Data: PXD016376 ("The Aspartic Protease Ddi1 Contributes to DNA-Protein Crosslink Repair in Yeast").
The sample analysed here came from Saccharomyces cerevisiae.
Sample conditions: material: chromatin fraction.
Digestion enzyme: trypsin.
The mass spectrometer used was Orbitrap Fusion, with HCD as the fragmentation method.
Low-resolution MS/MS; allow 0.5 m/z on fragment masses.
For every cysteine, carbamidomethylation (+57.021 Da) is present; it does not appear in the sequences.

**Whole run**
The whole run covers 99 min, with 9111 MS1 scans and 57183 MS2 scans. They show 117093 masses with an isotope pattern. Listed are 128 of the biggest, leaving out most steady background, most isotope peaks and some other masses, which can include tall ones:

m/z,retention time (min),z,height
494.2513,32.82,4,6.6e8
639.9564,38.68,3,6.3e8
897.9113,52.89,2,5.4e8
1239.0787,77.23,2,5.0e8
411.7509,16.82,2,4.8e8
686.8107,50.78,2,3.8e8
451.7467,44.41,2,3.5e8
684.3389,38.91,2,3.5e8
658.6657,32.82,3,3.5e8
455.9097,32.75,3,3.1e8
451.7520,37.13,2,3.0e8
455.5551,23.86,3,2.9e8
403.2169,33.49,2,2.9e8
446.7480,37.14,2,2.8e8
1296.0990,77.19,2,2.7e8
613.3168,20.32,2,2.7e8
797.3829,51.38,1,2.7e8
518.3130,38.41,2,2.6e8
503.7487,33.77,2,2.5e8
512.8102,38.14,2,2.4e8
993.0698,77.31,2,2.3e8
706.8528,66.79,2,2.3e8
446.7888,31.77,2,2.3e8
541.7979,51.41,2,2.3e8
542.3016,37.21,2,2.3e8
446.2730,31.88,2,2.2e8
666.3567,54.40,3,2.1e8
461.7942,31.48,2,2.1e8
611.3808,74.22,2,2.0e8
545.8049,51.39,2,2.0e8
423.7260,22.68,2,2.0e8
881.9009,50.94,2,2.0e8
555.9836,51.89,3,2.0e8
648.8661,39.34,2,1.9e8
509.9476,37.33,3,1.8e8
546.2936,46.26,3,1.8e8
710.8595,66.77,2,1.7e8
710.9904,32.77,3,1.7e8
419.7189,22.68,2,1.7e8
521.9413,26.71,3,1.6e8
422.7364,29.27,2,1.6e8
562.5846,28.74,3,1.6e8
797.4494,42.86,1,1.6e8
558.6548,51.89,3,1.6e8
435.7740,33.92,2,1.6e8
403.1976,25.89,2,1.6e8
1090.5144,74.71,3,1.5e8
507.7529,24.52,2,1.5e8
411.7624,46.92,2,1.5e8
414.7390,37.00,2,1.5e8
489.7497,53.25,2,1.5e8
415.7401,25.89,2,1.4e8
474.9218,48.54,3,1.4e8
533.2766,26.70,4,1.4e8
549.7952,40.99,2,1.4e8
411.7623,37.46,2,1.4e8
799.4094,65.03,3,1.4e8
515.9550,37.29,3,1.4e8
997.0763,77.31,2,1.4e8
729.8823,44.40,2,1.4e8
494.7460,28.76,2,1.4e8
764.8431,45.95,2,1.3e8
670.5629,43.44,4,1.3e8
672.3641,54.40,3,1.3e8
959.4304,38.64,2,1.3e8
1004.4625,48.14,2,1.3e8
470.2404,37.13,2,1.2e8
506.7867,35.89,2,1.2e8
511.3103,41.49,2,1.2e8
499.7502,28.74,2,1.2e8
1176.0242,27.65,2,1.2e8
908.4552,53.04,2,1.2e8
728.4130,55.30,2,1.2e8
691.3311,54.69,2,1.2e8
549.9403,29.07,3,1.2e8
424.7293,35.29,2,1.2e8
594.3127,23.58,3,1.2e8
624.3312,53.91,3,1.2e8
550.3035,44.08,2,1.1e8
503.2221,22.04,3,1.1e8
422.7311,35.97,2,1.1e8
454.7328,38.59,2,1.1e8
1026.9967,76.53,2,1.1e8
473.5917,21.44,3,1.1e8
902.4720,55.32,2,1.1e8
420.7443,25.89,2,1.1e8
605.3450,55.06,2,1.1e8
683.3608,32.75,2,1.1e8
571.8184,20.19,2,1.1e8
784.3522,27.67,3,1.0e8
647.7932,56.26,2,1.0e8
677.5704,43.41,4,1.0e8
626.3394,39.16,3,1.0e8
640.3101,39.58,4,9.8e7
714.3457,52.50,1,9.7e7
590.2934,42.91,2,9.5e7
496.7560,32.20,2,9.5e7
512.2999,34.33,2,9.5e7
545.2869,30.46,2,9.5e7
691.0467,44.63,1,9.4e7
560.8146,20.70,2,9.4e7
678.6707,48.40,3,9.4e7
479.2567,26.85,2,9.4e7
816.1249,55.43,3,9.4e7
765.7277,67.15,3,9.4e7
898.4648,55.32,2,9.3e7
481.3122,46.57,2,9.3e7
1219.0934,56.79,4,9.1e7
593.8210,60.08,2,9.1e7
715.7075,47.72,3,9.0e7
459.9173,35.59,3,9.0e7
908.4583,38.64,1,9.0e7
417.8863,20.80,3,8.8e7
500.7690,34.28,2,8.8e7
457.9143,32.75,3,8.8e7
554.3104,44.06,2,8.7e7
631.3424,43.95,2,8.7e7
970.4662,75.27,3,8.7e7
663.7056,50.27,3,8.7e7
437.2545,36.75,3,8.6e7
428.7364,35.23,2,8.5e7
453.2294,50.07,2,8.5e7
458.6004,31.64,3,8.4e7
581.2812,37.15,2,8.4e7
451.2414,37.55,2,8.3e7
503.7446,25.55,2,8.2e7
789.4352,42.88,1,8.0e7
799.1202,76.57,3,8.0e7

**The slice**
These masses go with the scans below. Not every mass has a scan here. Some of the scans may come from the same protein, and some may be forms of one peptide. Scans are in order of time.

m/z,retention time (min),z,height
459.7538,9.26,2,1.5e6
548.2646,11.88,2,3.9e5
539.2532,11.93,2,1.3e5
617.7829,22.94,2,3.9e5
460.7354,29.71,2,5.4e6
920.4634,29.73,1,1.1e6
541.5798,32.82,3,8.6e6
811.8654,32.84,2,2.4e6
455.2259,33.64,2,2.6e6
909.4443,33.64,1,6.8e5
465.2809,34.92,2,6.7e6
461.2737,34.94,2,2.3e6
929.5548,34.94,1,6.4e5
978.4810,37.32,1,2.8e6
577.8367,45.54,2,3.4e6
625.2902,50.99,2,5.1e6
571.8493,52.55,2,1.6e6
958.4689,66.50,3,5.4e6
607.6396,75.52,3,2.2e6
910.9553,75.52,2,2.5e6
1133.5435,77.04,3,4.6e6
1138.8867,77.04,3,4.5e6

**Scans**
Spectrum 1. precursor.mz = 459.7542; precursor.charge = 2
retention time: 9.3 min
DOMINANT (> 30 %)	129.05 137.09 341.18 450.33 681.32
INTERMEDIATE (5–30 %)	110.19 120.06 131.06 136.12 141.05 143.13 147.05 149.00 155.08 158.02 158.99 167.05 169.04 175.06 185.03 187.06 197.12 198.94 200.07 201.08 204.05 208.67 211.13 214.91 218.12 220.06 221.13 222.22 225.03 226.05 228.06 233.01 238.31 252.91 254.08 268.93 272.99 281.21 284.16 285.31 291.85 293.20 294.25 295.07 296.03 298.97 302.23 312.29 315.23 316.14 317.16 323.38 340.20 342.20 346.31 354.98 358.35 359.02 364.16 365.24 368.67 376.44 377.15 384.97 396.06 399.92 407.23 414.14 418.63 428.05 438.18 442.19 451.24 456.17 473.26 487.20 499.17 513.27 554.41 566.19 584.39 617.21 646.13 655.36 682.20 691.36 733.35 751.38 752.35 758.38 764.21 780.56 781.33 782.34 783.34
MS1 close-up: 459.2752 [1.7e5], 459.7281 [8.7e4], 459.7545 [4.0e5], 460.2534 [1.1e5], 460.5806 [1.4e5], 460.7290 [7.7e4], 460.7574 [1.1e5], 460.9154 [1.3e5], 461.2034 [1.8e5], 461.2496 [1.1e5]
Peaks accounted for: 137.09 = y1-H2O, 155.08 = y1, 220.06 = b2-H2O, 221.13 = b2-NH3, 238.31 = b2, 341.18 = y2, 438.18 = y3-H2O, 450.33 = p-H2O(2+), 456.17 = y3, 513.27 = y4, 566.19 = y5-H2O, 584.39 = y5, 681.32 = y6, 682.20 = y6 13C, 782.34 = y7, 783.34 = y7 13C
Matches:
* K(+8.01)TPAGDWK(+8.01) | 0.99

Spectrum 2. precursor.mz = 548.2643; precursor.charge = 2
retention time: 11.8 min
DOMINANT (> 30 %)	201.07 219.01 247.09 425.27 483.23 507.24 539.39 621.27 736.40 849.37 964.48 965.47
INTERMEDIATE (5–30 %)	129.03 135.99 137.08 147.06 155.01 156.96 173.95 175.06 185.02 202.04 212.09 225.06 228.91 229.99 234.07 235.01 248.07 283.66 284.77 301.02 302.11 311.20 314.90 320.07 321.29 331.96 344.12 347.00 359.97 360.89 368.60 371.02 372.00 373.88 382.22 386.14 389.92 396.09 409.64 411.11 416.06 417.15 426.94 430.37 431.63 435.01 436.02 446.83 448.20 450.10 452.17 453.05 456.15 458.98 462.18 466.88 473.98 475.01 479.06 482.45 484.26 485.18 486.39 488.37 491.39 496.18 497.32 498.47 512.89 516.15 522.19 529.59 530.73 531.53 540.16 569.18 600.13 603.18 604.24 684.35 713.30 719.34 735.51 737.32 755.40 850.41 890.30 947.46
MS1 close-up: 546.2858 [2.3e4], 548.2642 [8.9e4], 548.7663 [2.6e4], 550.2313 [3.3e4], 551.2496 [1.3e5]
Peaks accounted for: 137.08 = y1-H2O, 155.01 = y1, 219.01 = a2, 228.91 = b2-H2O, 247.09 = b2, 321.29 = y2, 331.96 = a3, 359.97 = b3, 425.27 = y7(2+), 450.10 = y3, 475.01 = b4, 483.23 = y8(2+), 507.24 = y4, 539.39 = p-H2O(2+), 621.27 = y5, 736.40 = y6, 737.32 = y6 13C, 849.37 = y7, 850.41 = y7 13C, 964.48 = y8, 965.47 = y8 13C
Matches:
* MDLDNGER(+10.01)K(+8.01) | 0.99

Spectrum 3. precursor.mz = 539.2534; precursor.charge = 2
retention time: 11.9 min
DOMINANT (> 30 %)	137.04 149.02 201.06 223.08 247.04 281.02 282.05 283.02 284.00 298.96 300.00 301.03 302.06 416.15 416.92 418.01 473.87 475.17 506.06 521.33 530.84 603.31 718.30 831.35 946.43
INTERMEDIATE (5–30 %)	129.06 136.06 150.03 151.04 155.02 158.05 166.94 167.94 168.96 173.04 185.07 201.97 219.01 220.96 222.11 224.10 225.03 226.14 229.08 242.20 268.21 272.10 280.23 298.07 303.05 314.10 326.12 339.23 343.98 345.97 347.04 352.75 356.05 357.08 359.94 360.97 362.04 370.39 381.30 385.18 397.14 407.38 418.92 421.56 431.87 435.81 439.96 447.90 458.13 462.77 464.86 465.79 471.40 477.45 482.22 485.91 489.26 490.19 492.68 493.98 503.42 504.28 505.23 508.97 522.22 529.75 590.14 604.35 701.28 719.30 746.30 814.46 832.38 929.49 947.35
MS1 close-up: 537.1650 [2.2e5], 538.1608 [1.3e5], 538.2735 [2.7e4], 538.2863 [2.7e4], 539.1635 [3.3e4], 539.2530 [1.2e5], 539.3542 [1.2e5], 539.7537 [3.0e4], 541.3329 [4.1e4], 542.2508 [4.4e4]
Against scan 2, the neutral mass is about 18.02 Da lighter. Shared peaks include scan 2's b2 and b4. Moved by the same mass, divided by the ion's charge: that scan's y4 to 489.26, y5 to 603.31, y6 to 718.30, y7 to 831.35, y7(2+) to 416.15.
Peaks accounted for: 129.06 = y1-H2O, 219.01 = a2, 229.08 = b2-H2O, 247.04 = b2, 416.15 = y7(2+), 473.87 = y8(2+), 475.17 = b4, 489.26 = y4, 603.31 = y5, 604.35 = y5 13C, 701.28 = y6-NH3, 718.30 = y6, 719.30 = y6 13C, 831.35 = y7, 832.38 = y7 13C, 946.43 = y8, 947.35 = y8 13C
Matches:
* MDLDNGERK | 0.99

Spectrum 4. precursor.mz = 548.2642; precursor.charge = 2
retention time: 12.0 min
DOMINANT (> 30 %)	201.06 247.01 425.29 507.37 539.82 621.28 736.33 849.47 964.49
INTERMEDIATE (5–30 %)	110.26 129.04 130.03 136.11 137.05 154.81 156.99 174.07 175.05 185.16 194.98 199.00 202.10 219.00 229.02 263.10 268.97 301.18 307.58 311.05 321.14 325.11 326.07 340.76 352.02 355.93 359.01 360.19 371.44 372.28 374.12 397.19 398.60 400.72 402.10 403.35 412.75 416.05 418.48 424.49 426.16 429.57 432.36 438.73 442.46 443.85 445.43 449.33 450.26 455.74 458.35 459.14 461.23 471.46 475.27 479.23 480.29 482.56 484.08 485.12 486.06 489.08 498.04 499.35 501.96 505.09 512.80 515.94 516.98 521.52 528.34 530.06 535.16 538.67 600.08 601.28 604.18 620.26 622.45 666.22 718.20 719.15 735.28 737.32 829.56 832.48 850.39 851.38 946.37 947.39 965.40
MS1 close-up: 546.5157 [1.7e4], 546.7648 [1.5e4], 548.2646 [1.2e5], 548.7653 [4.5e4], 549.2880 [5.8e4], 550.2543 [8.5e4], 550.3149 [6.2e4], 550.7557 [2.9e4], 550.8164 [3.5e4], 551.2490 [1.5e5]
Same precursor as scan 2 and at about the same time. Recurring here: scan 2's y2, y3, y4, y5, y6, y7, y7(2+) and y8.
Peaks accounted for: 137.05 = y1-H2O, 219.00 = a2, 229.02 = b2-H2O, 247.01 = b2, 321.14 = y2, 360.19 = b3, 425.29 = y7(2+), 450.26 = y3, 475.27 = b4, 507.37 = y4, 621.28 = y5, 622.45 = y5 13C, 736.33 = y6, 737.32 = y6 13C, 849.47 = y7, 850.39 = y7 13C, 964.49 = y8, 965.40 = y8 13C
Matches:
* MDLDNGER(+10.01)K(+8.01) | 0.99

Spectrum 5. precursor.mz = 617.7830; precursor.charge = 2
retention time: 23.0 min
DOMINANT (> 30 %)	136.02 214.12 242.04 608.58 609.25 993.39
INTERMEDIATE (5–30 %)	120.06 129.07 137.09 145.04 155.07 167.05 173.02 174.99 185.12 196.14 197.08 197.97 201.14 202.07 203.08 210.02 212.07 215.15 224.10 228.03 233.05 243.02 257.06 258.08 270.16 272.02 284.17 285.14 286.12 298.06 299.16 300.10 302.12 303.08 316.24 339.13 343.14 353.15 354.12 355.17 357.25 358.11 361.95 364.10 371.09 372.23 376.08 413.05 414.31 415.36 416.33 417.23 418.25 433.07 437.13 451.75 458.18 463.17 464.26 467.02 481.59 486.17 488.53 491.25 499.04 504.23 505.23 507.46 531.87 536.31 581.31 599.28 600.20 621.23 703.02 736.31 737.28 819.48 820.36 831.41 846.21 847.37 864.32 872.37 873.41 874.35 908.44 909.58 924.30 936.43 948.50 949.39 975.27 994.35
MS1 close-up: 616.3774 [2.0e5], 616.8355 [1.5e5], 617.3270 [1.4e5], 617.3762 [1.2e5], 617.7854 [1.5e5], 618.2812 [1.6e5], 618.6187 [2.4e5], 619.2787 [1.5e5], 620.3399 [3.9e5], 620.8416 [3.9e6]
Peaks accounted for: 136.02 = imm(Y), 167.05 = y1-H2O, 185.12 = y1, 214.12 = a2, 224.10 = b2-H2O, 242.04 = b2, 343.14 = y3 or a3, 353.15 = b3-H2O, 354.12 = b3-NH3, 371.09 = b3, 458.18 = y4, 608.58 = p-H2O(2+), 621.23 = y5, 736.31 = y6, 737.28 = y6 13C, 864.32 = y7, 993.39 = y8, 994.35 = y8 13C
Matches:
* QIEQDYDSAR(+10.01) | 0.99

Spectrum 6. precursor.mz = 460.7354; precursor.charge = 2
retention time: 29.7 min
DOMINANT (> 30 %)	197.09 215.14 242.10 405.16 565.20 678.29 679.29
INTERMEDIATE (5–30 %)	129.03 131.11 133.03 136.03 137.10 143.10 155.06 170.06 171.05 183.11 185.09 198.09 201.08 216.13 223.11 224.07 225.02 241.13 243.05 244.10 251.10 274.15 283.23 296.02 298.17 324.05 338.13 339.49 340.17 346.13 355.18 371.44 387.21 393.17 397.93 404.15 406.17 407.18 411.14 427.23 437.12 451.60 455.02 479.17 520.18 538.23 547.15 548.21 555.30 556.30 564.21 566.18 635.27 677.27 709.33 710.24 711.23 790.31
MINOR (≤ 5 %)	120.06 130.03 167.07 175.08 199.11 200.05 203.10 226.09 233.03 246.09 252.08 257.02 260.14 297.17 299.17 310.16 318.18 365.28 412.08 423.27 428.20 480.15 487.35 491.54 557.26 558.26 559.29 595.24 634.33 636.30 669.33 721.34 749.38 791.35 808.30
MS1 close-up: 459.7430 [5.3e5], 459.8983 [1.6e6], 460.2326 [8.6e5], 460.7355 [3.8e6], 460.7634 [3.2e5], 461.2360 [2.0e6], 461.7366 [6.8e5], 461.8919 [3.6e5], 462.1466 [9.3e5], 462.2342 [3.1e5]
Peaks accounted for: 136.03 = imm(Y), 137.10 = y1-H2O, 155.06 = y1, 215.14 = a2, 224.07 = y2-H2O, 242.10 = y2, 243.05 = b2, 338.13 = b3-H2O, 405.16 = y3, 406.17 = y3 13C, 547.15 = y4-H2O, 548.21 = y4-NH3, 565.20 = y4, 566.18 = y4 13C, 678.29 = y5
Matches:
* EILCYSK(+8.01) | 0.99

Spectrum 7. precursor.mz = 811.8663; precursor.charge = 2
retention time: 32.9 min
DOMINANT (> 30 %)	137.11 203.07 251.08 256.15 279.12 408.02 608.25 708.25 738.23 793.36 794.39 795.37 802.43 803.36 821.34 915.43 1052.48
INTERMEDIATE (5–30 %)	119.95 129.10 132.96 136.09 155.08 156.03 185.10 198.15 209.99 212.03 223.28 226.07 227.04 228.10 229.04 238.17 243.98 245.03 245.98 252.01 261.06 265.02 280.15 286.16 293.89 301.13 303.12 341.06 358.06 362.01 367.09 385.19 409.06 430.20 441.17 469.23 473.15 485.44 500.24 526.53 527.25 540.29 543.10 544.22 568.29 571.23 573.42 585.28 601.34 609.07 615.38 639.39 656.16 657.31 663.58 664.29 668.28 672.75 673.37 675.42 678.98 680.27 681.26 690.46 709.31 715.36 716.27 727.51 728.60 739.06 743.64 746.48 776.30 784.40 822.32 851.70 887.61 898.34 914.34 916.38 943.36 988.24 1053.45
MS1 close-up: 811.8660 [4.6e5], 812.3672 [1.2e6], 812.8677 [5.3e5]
Peaks accounted for: 136.09 = imm(Y), 137.11 = y1-H2O, 155.08 = y1, 238.17 = y2-H2O, 251.08 = a2, 256.15 = y2, 261.06 = b2-H2O, 279.12 = b2, 385.19 = y3, 408.02 = b3, 409.06 = b3 13C, 500.24 = y4, 571.23 = b4, 601.34 = y5, 608.25 = y10(2+), 672.75 = y11(2+), 680.27 = a5, 708.25 = b5, 709.31 = b5 13C, 715.36 = y6, 738.23 = y12(2+), 802.43 = y7, 821.34 = b6, 822.32 = b6 13C, 898.34 = y8-NH3, 915.43 = y8, 916.38 = y8 13C, 1052.48 = y9, 1053.45 = y9 13C
Matches:
* FMEYHISNTDETK(+8.01) | 0.99

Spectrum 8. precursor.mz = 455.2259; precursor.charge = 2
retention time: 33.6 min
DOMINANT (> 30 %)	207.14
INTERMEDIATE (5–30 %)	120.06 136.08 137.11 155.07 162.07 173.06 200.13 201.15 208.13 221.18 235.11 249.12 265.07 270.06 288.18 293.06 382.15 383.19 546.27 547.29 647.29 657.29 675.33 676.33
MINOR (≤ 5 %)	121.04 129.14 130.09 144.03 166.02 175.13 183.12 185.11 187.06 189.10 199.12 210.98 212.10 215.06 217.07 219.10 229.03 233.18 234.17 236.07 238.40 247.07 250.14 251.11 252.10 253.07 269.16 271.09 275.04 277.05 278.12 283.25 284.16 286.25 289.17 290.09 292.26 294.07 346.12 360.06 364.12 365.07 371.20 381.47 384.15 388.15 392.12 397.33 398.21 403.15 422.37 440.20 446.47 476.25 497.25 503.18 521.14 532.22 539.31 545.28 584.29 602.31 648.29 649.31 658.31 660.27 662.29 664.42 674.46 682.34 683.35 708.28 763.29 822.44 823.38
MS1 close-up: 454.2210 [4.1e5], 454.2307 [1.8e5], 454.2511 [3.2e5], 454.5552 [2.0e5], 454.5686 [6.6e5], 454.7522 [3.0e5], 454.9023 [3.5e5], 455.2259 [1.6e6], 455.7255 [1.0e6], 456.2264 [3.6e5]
Peaks accounted for: 120.06 = imm(F), 136.08 = imm(Y), 137.11 = y1-H2O, 155.07 = y1, 207.14 = a2, 217.07 = b2-H2O, 235.11 = b2, 252.10 = y2-H2O, 270.06 = y2, 364.12 = b3, 383.19 = y3, 384.15 = y3 13C, 546.27 = y4, 547.29 = y4 13C, 657.29 = y5-H2O, 675.33 = y5, 676.33 = y5 13C, 822.44 = y6
Matches:
* SFEYIDK(+8.01) | 0.99

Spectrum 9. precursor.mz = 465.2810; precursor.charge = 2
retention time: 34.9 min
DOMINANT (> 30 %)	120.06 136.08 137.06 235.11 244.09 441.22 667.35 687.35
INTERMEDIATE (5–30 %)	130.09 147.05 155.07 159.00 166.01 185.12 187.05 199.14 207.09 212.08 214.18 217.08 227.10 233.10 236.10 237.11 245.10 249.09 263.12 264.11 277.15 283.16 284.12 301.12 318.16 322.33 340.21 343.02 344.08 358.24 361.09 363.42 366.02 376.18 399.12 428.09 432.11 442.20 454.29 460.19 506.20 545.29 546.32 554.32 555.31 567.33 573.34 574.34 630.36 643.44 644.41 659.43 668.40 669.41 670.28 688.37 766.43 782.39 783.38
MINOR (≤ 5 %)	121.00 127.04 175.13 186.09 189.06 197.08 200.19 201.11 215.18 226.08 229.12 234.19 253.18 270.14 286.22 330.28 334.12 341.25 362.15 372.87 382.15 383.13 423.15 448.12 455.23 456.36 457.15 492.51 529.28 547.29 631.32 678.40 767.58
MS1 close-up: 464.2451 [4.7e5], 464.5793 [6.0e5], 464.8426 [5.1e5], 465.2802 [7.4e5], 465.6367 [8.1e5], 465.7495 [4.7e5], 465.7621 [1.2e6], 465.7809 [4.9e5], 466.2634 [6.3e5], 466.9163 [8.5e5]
Peaks accounted for: 155.07 = y1, 212.08 = y2, 235.11 = a2, 263.12 = b2, 283.16 = y3, 340.21 = y4, 358.24 = b3-H2O, 376.18 = b3, 441.22 = y5, 442.20 = y5 13C, 554.32 = y6, 555.31 = y6 13C, 667.35 = y7, 668.40 = y7 13C, 766.43 = y8
Matches:
* YVLITGAGK(+8.01) | 0.99

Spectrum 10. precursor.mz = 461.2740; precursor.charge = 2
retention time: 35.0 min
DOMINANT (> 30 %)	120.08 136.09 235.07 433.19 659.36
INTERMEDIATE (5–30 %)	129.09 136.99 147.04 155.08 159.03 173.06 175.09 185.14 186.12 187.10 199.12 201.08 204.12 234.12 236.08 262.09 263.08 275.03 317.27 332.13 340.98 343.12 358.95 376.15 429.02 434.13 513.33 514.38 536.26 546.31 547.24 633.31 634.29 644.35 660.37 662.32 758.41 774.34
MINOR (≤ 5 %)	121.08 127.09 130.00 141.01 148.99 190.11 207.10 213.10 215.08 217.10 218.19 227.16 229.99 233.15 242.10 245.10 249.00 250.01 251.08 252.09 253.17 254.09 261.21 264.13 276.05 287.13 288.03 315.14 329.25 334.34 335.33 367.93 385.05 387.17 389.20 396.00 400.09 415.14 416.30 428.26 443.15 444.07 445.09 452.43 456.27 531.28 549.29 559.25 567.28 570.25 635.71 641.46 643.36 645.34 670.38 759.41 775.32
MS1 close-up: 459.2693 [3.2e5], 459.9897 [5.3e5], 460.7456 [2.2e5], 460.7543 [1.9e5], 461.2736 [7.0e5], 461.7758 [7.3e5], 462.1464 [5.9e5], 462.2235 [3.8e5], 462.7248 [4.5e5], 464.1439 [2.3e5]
Compared with scan 9, the neutral mass is about 8.01 Da lighter. Shared peaks include scan 9's b2 and b3. Moved by the same mass: that scan's y1 to 147.04, y2 to 204.12, y3 to 275.03, y4 to 332.13, y5 to 433.19.
Peaks accounted for: 147.04 = y1, 204.12 = y2, 235.07 = a2, 245.10 = b2-H2O, 263.08 = b2, 275.03 = y3, 315.14 = y4-NH3, 332.13 = y4, 376.15 = b3, 415.14 = y5-H2O, 433.19 = y5, 434.13 = y5 13C, 546.31 = y6, 547.24 = y6 13C, 659.36 = y7, 660.37 = y7 13C
Matches:
* YVLITGAGK | 0.99

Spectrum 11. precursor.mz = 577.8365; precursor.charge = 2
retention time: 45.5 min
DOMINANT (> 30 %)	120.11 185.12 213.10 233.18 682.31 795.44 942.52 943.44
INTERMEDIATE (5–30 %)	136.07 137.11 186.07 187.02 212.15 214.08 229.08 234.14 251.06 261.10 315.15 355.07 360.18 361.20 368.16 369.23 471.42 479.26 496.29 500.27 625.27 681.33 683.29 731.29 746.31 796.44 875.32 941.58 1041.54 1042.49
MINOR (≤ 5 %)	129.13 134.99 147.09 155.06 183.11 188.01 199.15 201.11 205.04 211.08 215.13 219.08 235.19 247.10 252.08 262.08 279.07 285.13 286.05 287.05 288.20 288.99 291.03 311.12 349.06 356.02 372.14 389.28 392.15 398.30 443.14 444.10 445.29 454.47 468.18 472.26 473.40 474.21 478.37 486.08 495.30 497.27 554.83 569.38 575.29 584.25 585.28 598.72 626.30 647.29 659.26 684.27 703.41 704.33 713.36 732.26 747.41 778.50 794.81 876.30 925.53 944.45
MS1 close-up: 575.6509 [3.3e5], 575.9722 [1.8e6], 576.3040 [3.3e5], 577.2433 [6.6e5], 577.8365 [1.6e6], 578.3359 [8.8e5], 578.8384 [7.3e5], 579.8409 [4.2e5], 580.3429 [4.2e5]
Peaks accounted for: 120.11 = imm(F), 155.06 = y1, 185.12 = a2, 212.15 = y2, 213.10 = b2, 311.12 = y3, 360.18 = b3, 361.20 = b3 13C, 368.16 = y4, 479.26 = y5-NH3, 496.29 = y5, 497.27 = y5 13C, 625.27 = y6, 626.30 = y6 13C, 659.26 = b6, 682.31 = y7, 683.29 = y7 13C, 795.44 = y8, 796.44 = y8 13C, 942.52 = y9, 1041.54 = y10
Matches:
* IVFLGEQGVGK(+8.01) | 0.99

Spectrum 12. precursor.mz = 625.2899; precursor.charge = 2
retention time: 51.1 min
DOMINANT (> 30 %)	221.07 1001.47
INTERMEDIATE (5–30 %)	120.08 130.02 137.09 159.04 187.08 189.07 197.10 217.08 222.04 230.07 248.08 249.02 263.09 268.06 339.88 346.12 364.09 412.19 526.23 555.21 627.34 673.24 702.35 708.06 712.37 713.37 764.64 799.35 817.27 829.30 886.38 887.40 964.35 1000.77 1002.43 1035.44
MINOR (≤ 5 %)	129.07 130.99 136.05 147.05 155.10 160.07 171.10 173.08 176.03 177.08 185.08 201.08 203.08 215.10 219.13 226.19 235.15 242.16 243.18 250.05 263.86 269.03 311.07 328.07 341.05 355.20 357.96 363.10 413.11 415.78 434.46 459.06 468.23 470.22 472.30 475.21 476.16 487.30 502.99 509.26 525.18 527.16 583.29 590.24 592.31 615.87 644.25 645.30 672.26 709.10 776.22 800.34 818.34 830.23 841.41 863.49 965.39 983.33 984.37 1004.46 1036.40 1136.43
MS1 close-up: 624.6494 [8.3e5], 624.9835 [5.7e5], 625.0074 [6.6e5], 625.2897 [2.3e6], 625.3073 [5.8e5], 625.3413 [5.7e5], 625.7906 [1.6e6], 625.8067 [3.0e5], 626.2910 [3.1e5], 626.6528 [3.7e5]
Peaks accounted for: 120.08 = imm(F), 137.09 = y1-H2O, 155.10 = y1, 159.04 = imm(W), 221.07 = a2, 226.19 = y2, 249.02 = b2, 346.12 = b3-H2O, 364.09 = b3, 412.19 = y3, 413.11 = y3 13C, 509.26 = y4-NH3, 526.23 = y4, 527.16 = y4 13C, 712.37 = y5, 799.35 = y6, 800.34 = y6 13C, 886.38 = y7, 887.40 = y7 13C, 984.37 = y8-NH3, 1001.47 = y8, 1002.43 = y8 13C
Matches:
* TFDSSWNWAK(+8.01) | 0.99

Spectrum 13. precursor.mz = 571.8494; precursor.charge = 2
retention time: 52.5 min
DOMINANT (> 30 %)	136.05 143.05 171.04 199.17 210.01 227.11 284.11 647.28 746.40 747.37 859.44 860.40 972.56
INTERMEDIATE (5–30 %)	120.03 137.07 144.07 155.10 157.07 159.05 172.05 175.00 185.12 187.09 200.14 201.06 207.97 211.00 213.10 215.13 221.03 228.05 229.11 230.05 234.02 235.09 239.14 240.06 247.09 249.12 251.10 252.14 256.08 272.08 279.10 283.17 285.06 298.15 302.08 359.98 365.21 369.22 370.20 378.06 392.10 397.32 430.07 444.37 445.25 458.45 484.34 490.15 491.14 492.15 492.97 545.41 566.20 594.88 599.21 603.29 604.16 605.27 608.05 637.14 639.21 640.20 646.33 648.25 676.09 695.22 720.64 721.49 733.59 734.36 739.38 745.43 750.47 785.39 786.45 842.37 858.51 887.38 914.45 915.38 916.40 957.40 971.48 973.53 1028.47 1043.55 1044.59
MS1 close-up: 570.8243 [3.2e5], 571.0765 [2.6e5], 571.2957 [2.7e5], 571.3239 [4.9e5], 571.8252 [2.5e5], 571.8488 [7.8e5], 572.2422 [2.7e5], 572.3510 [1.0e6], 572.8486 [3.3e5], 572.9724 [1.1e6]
Peaks accounted for: 136.05 = imm(Y), 143.05 = a2, 155.10 = y1, 171.04 = b2, 256.08 = y2, 284.11 = b3, 369.22 = y3, 397.32 = b4, 484.34 = y4, 647.28 = y5, 648.25 = y5 13C, 746.40 = y6, 747.37 = y6 13C, 859.44 = y7, 860.40 = y7 13C, 887.38 = b8, 971.48 = b9-NH3, 972.56 = y8, 973.53 = y8 13C, 1043.55 = y9, 1044.59 = y9 13C
Matches:
* VAIIVYDITK(+8.01) | 0.99

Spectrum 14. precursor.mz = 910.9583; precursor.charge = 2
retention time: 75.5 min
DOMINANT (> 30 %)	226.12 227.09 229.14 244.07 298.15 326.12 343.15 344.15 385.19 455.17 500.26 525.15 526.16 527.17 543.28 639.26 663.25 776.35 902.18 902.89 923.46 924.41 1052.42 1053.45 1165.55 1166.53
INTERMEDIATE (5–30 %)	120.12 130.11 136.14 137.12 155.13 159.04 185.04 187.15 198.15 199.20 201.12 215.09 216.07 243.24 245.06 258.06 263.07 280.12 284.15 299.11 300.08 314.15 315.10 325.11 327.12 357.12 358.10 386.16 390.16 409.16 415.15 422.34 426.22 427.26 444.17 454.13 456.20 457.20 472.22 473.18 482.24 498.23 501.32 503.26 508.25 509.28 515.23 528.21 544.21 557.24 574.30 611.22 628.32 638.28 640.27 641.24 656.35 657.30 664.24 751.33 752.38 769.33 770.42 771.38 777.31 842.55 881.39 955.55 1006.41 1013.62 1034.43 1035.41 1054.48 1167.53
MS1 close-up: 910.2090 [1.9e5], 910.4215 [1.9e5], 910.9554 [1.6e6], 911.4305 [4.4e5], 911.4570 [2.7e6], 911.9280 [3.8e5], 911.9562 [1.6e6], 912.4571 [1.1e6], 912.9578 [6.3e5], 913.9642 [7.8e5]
Peaks accounted for: 120.12 = imm(F), 136.14 = imm(Y), 137.12 = y1-H2O, 155.13 = y1, 216.07 = a2, 226.12 = b2-H2O, 227.09 = b2-NH3, 244.07 = b2, 284.15 = y2, 315.10 = a3, 325.11 = b3-H2O, 326.12 = b3-NH3, 343.15 = b3, 385.19 = y3, 386.16 = y3 13C, 444.17 = a4, 454.13 = b4-H2O, 455.17 = b4-NH3, 456.20 = b4-NH3 13C, 472.22 = b4, 482.24 = y4-H2O, 500.26 = y4, 501.32 = y4 13C, 515.23 = a5, 525.15 = b5-H2O, 526.16 = b5-NH3, 543.28 = b5, 544.21 = b5 13C, 628.32 = a6, 638.28 = b6-H2O, 639.26 = b6-NH3, 656.35 = b6, 663.25 = y5, 664.24 = y5 13C, 751.33 = b7-H2O, 752.38 = b7-NH3, 769.33 = b7, 776.35 = y6, 777.31 = y6 13C, 881.39 = b8-NH3, 902.18 = p-H2O(2+), 902.89 = p-NH3(2+), 923.46 = y7, 924.41 = y7 13C, 1034.43 = y8-H2O, 1052.42 = y8, 1053.45 = y8 13C, 1165.55 = y9, 1166.53 = y9 13C
Matches:
* QDVEALIEFIYDTEK(+8.01) | 0.99

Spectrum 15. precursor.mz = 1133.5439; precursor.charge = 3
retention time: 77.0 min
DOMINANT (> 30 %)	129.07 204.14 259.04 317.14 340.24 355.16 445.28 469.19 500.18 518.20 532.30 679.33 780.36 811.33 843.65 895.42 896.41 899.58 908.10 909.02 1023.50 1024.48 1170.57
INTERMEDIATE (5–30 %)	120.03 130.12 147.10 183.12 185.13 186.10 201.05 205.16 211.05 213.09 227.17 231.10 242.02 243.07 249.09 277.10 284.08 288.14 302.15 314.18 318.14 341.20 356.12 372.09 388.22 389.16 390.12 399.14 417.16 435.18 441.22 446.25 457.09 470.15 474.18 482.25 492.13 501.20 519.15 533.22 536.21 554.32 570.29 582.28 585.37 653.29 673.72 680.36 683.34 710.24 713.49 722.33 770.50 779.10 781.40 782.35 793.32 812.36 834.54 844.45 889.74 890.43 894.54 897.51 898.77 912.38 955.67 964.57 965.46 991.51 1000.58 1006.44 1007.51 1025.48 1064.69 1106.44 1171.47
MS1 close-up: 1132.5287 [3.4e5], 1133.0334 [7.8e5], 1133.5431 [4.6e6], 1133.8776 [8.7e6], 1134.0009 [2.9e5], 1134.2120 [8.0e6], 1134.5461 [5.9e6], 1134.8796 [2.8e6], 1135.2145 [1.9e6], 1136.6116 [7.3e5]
Peaks accounted for: 120.03 = imm(F), 129.07 = y1-H2O, 147.10 = y1, 186.10 = y2-H2O, 204.14 = y2, 249.09 = a2, 277.10 = b2, 317.14 = y3, 340.24 = y7(2+), 388.22 = y4, 417.16 = b4-H2O, 435.18 = b4, 445.28 = y5, 446.25 = y5 13C, 518.20 = b5-H2O, 519.15 = b5-H2O 13C, 532.30 = y6, 533.22 = y6 13C, 536.21 = b5, 679.33 = y7, 680.36 = y7 13C, 722.33 = b13(2+), 779.10 = b14(2+), 780.36 = y8, 781.40 = y8 13C, 834.54 = b15-H2O(2+), 843.65 = b15(2+), 890.43 = b8, 895.42 = y9, 896.41 = y9 13C, 908.10 = b16(2+), 964.57 = b17(2+), 1006.44 = y10-NH3, 1007.51 = y10-NH3 13C, 1023.50 = y10, 1024.48 = y10 13C, 1064.69 = b19(2+), 1170.57 = y11, 1171.47 = y11 13C
Matches:
* EFGTTPEKPEETPLEELAETFQDTFSGALGK | 0.99

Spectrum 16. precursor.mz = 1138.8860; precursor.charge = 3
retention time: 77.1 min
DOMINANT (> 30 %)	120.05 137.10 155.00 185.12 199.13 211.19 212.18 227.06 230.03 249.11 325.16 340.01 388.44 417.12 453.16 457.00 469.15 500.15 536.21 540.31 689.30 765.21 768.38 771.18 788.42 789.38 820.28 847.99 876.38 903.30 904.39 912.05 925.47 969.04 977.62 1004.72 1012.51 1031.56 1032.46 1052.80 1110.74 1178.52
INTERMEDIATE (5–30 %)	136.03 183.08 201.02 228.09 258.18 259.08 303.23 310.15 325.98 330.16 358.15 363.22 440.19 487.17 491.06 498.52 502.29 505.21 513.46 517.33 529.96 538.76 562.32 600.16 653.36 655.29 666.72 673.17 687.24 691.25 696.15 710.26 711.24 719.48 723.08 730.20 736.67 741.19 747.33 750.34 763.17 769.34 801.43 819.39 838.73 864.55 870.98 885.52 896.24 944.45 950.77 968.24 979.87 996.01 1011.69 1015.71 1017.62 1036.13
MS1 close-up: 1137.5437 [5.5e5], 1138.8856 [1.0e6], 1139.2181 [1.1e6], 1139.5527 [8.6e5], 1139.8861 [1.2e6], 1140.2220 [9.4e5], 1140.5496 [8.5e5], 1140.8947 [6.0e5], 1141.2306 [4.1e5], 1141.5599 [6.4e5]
Peaks accounted for: 120.05 = imm(F), 137.10 = y1-H2O, 155.00 = y1, 212.18 = y2, 249.11 = a2, 259.08 = b2-H2O, 325.16 = y3, 453.16 = y5, 498.52 = b9(2+), 536.21 = b5, 540.31 = y6, 687.24 = y7, 788.42 = y8, 885.52 = y9-H2O or y24(3+), 903.30 = y9, 904.39 = y9 13C, 912.05 = b16(2+), 1031.56 = y10, 1178.52 = y11
Matches:
* EFGTTPEK(+8.01)PEETPLEELAETFQDTFSGALGK(+8.01) | 0.99

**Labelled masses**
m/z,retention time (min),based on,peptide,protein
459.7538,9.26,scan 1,K(+8.01)TPAGDWK(+8.01),FAS2
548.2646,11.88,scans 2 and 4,MDLDNGER(+10.01)K(+8.01),FAS2
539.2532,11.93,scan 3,MDLDNGERK,FAS2
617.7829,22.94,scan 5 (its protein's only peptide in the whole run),QIEQDYDSAR(+10.01),GYP7 (rests on one peptide)
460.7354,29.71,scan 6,EILCYSK(+8.01),FAS2
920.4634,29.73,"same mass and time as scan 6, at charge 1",EILCYSK(+8.01),FAS2
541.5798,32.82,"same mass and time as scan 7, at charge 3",FMEYHISNTDETK(+8.01),FAS2
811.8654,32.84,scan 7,FMEYHISNTDETK(+8.01),FAS2
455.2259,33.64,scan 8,SFEYIDK(+8.01),YPT6
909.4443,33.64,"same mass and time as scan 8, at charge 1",SFEYIDK(+8.01),YPT6
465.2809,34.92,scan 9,YVLITGAGK(+8.01),FAS2
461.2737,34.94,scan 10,YVLITGAGK,FAS2
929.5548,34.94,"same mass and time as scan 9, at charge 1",YVLITGAGK(+8.01),FAS2
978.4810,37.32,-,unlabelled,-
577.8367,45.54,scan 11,IVFLGEQGVGK(+8.01),YPT6
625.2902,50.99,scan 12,TFDSSWNWAK(+8.01),FAS2
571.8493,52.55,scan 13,VAIIVYDITK(+8.01),YPT6
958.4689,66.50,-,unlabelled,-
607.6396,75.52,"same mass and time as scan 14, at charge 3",QDVEALIEFIYDTEK(+8.01),FAS2
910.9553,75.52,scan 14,QDVEALIEFIYDTEK(+8.01),FAS2
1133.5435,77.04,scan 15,EFGTTPEKPEETPLEELAETFQDTFSGALGK,FAS2
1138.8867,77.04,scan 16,EFGTTPEK(+8.01)PEETPLEELAETFQDTFSGALGK(+8.01),FAS2

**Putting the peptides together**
- Scans 1, 2, 3, 4, 6, 7, 9, 10, 12, 14, 15 and 16: 8 peptides of Fatty acid synthase subunit alpha (FAS2, P19097). These scans cover residues 77-83, 193-223, 352-360, 401-410, 450-462, 643-650, 677-685 and 743-757 of its 1887 residues.
- Scans 8, 11 and 13: 3 peptides of GTP-binding protein YPT6 (YPT6, Q99260). These scans cover residues 13-23, 85-94 and 97-103 of its 215 residues.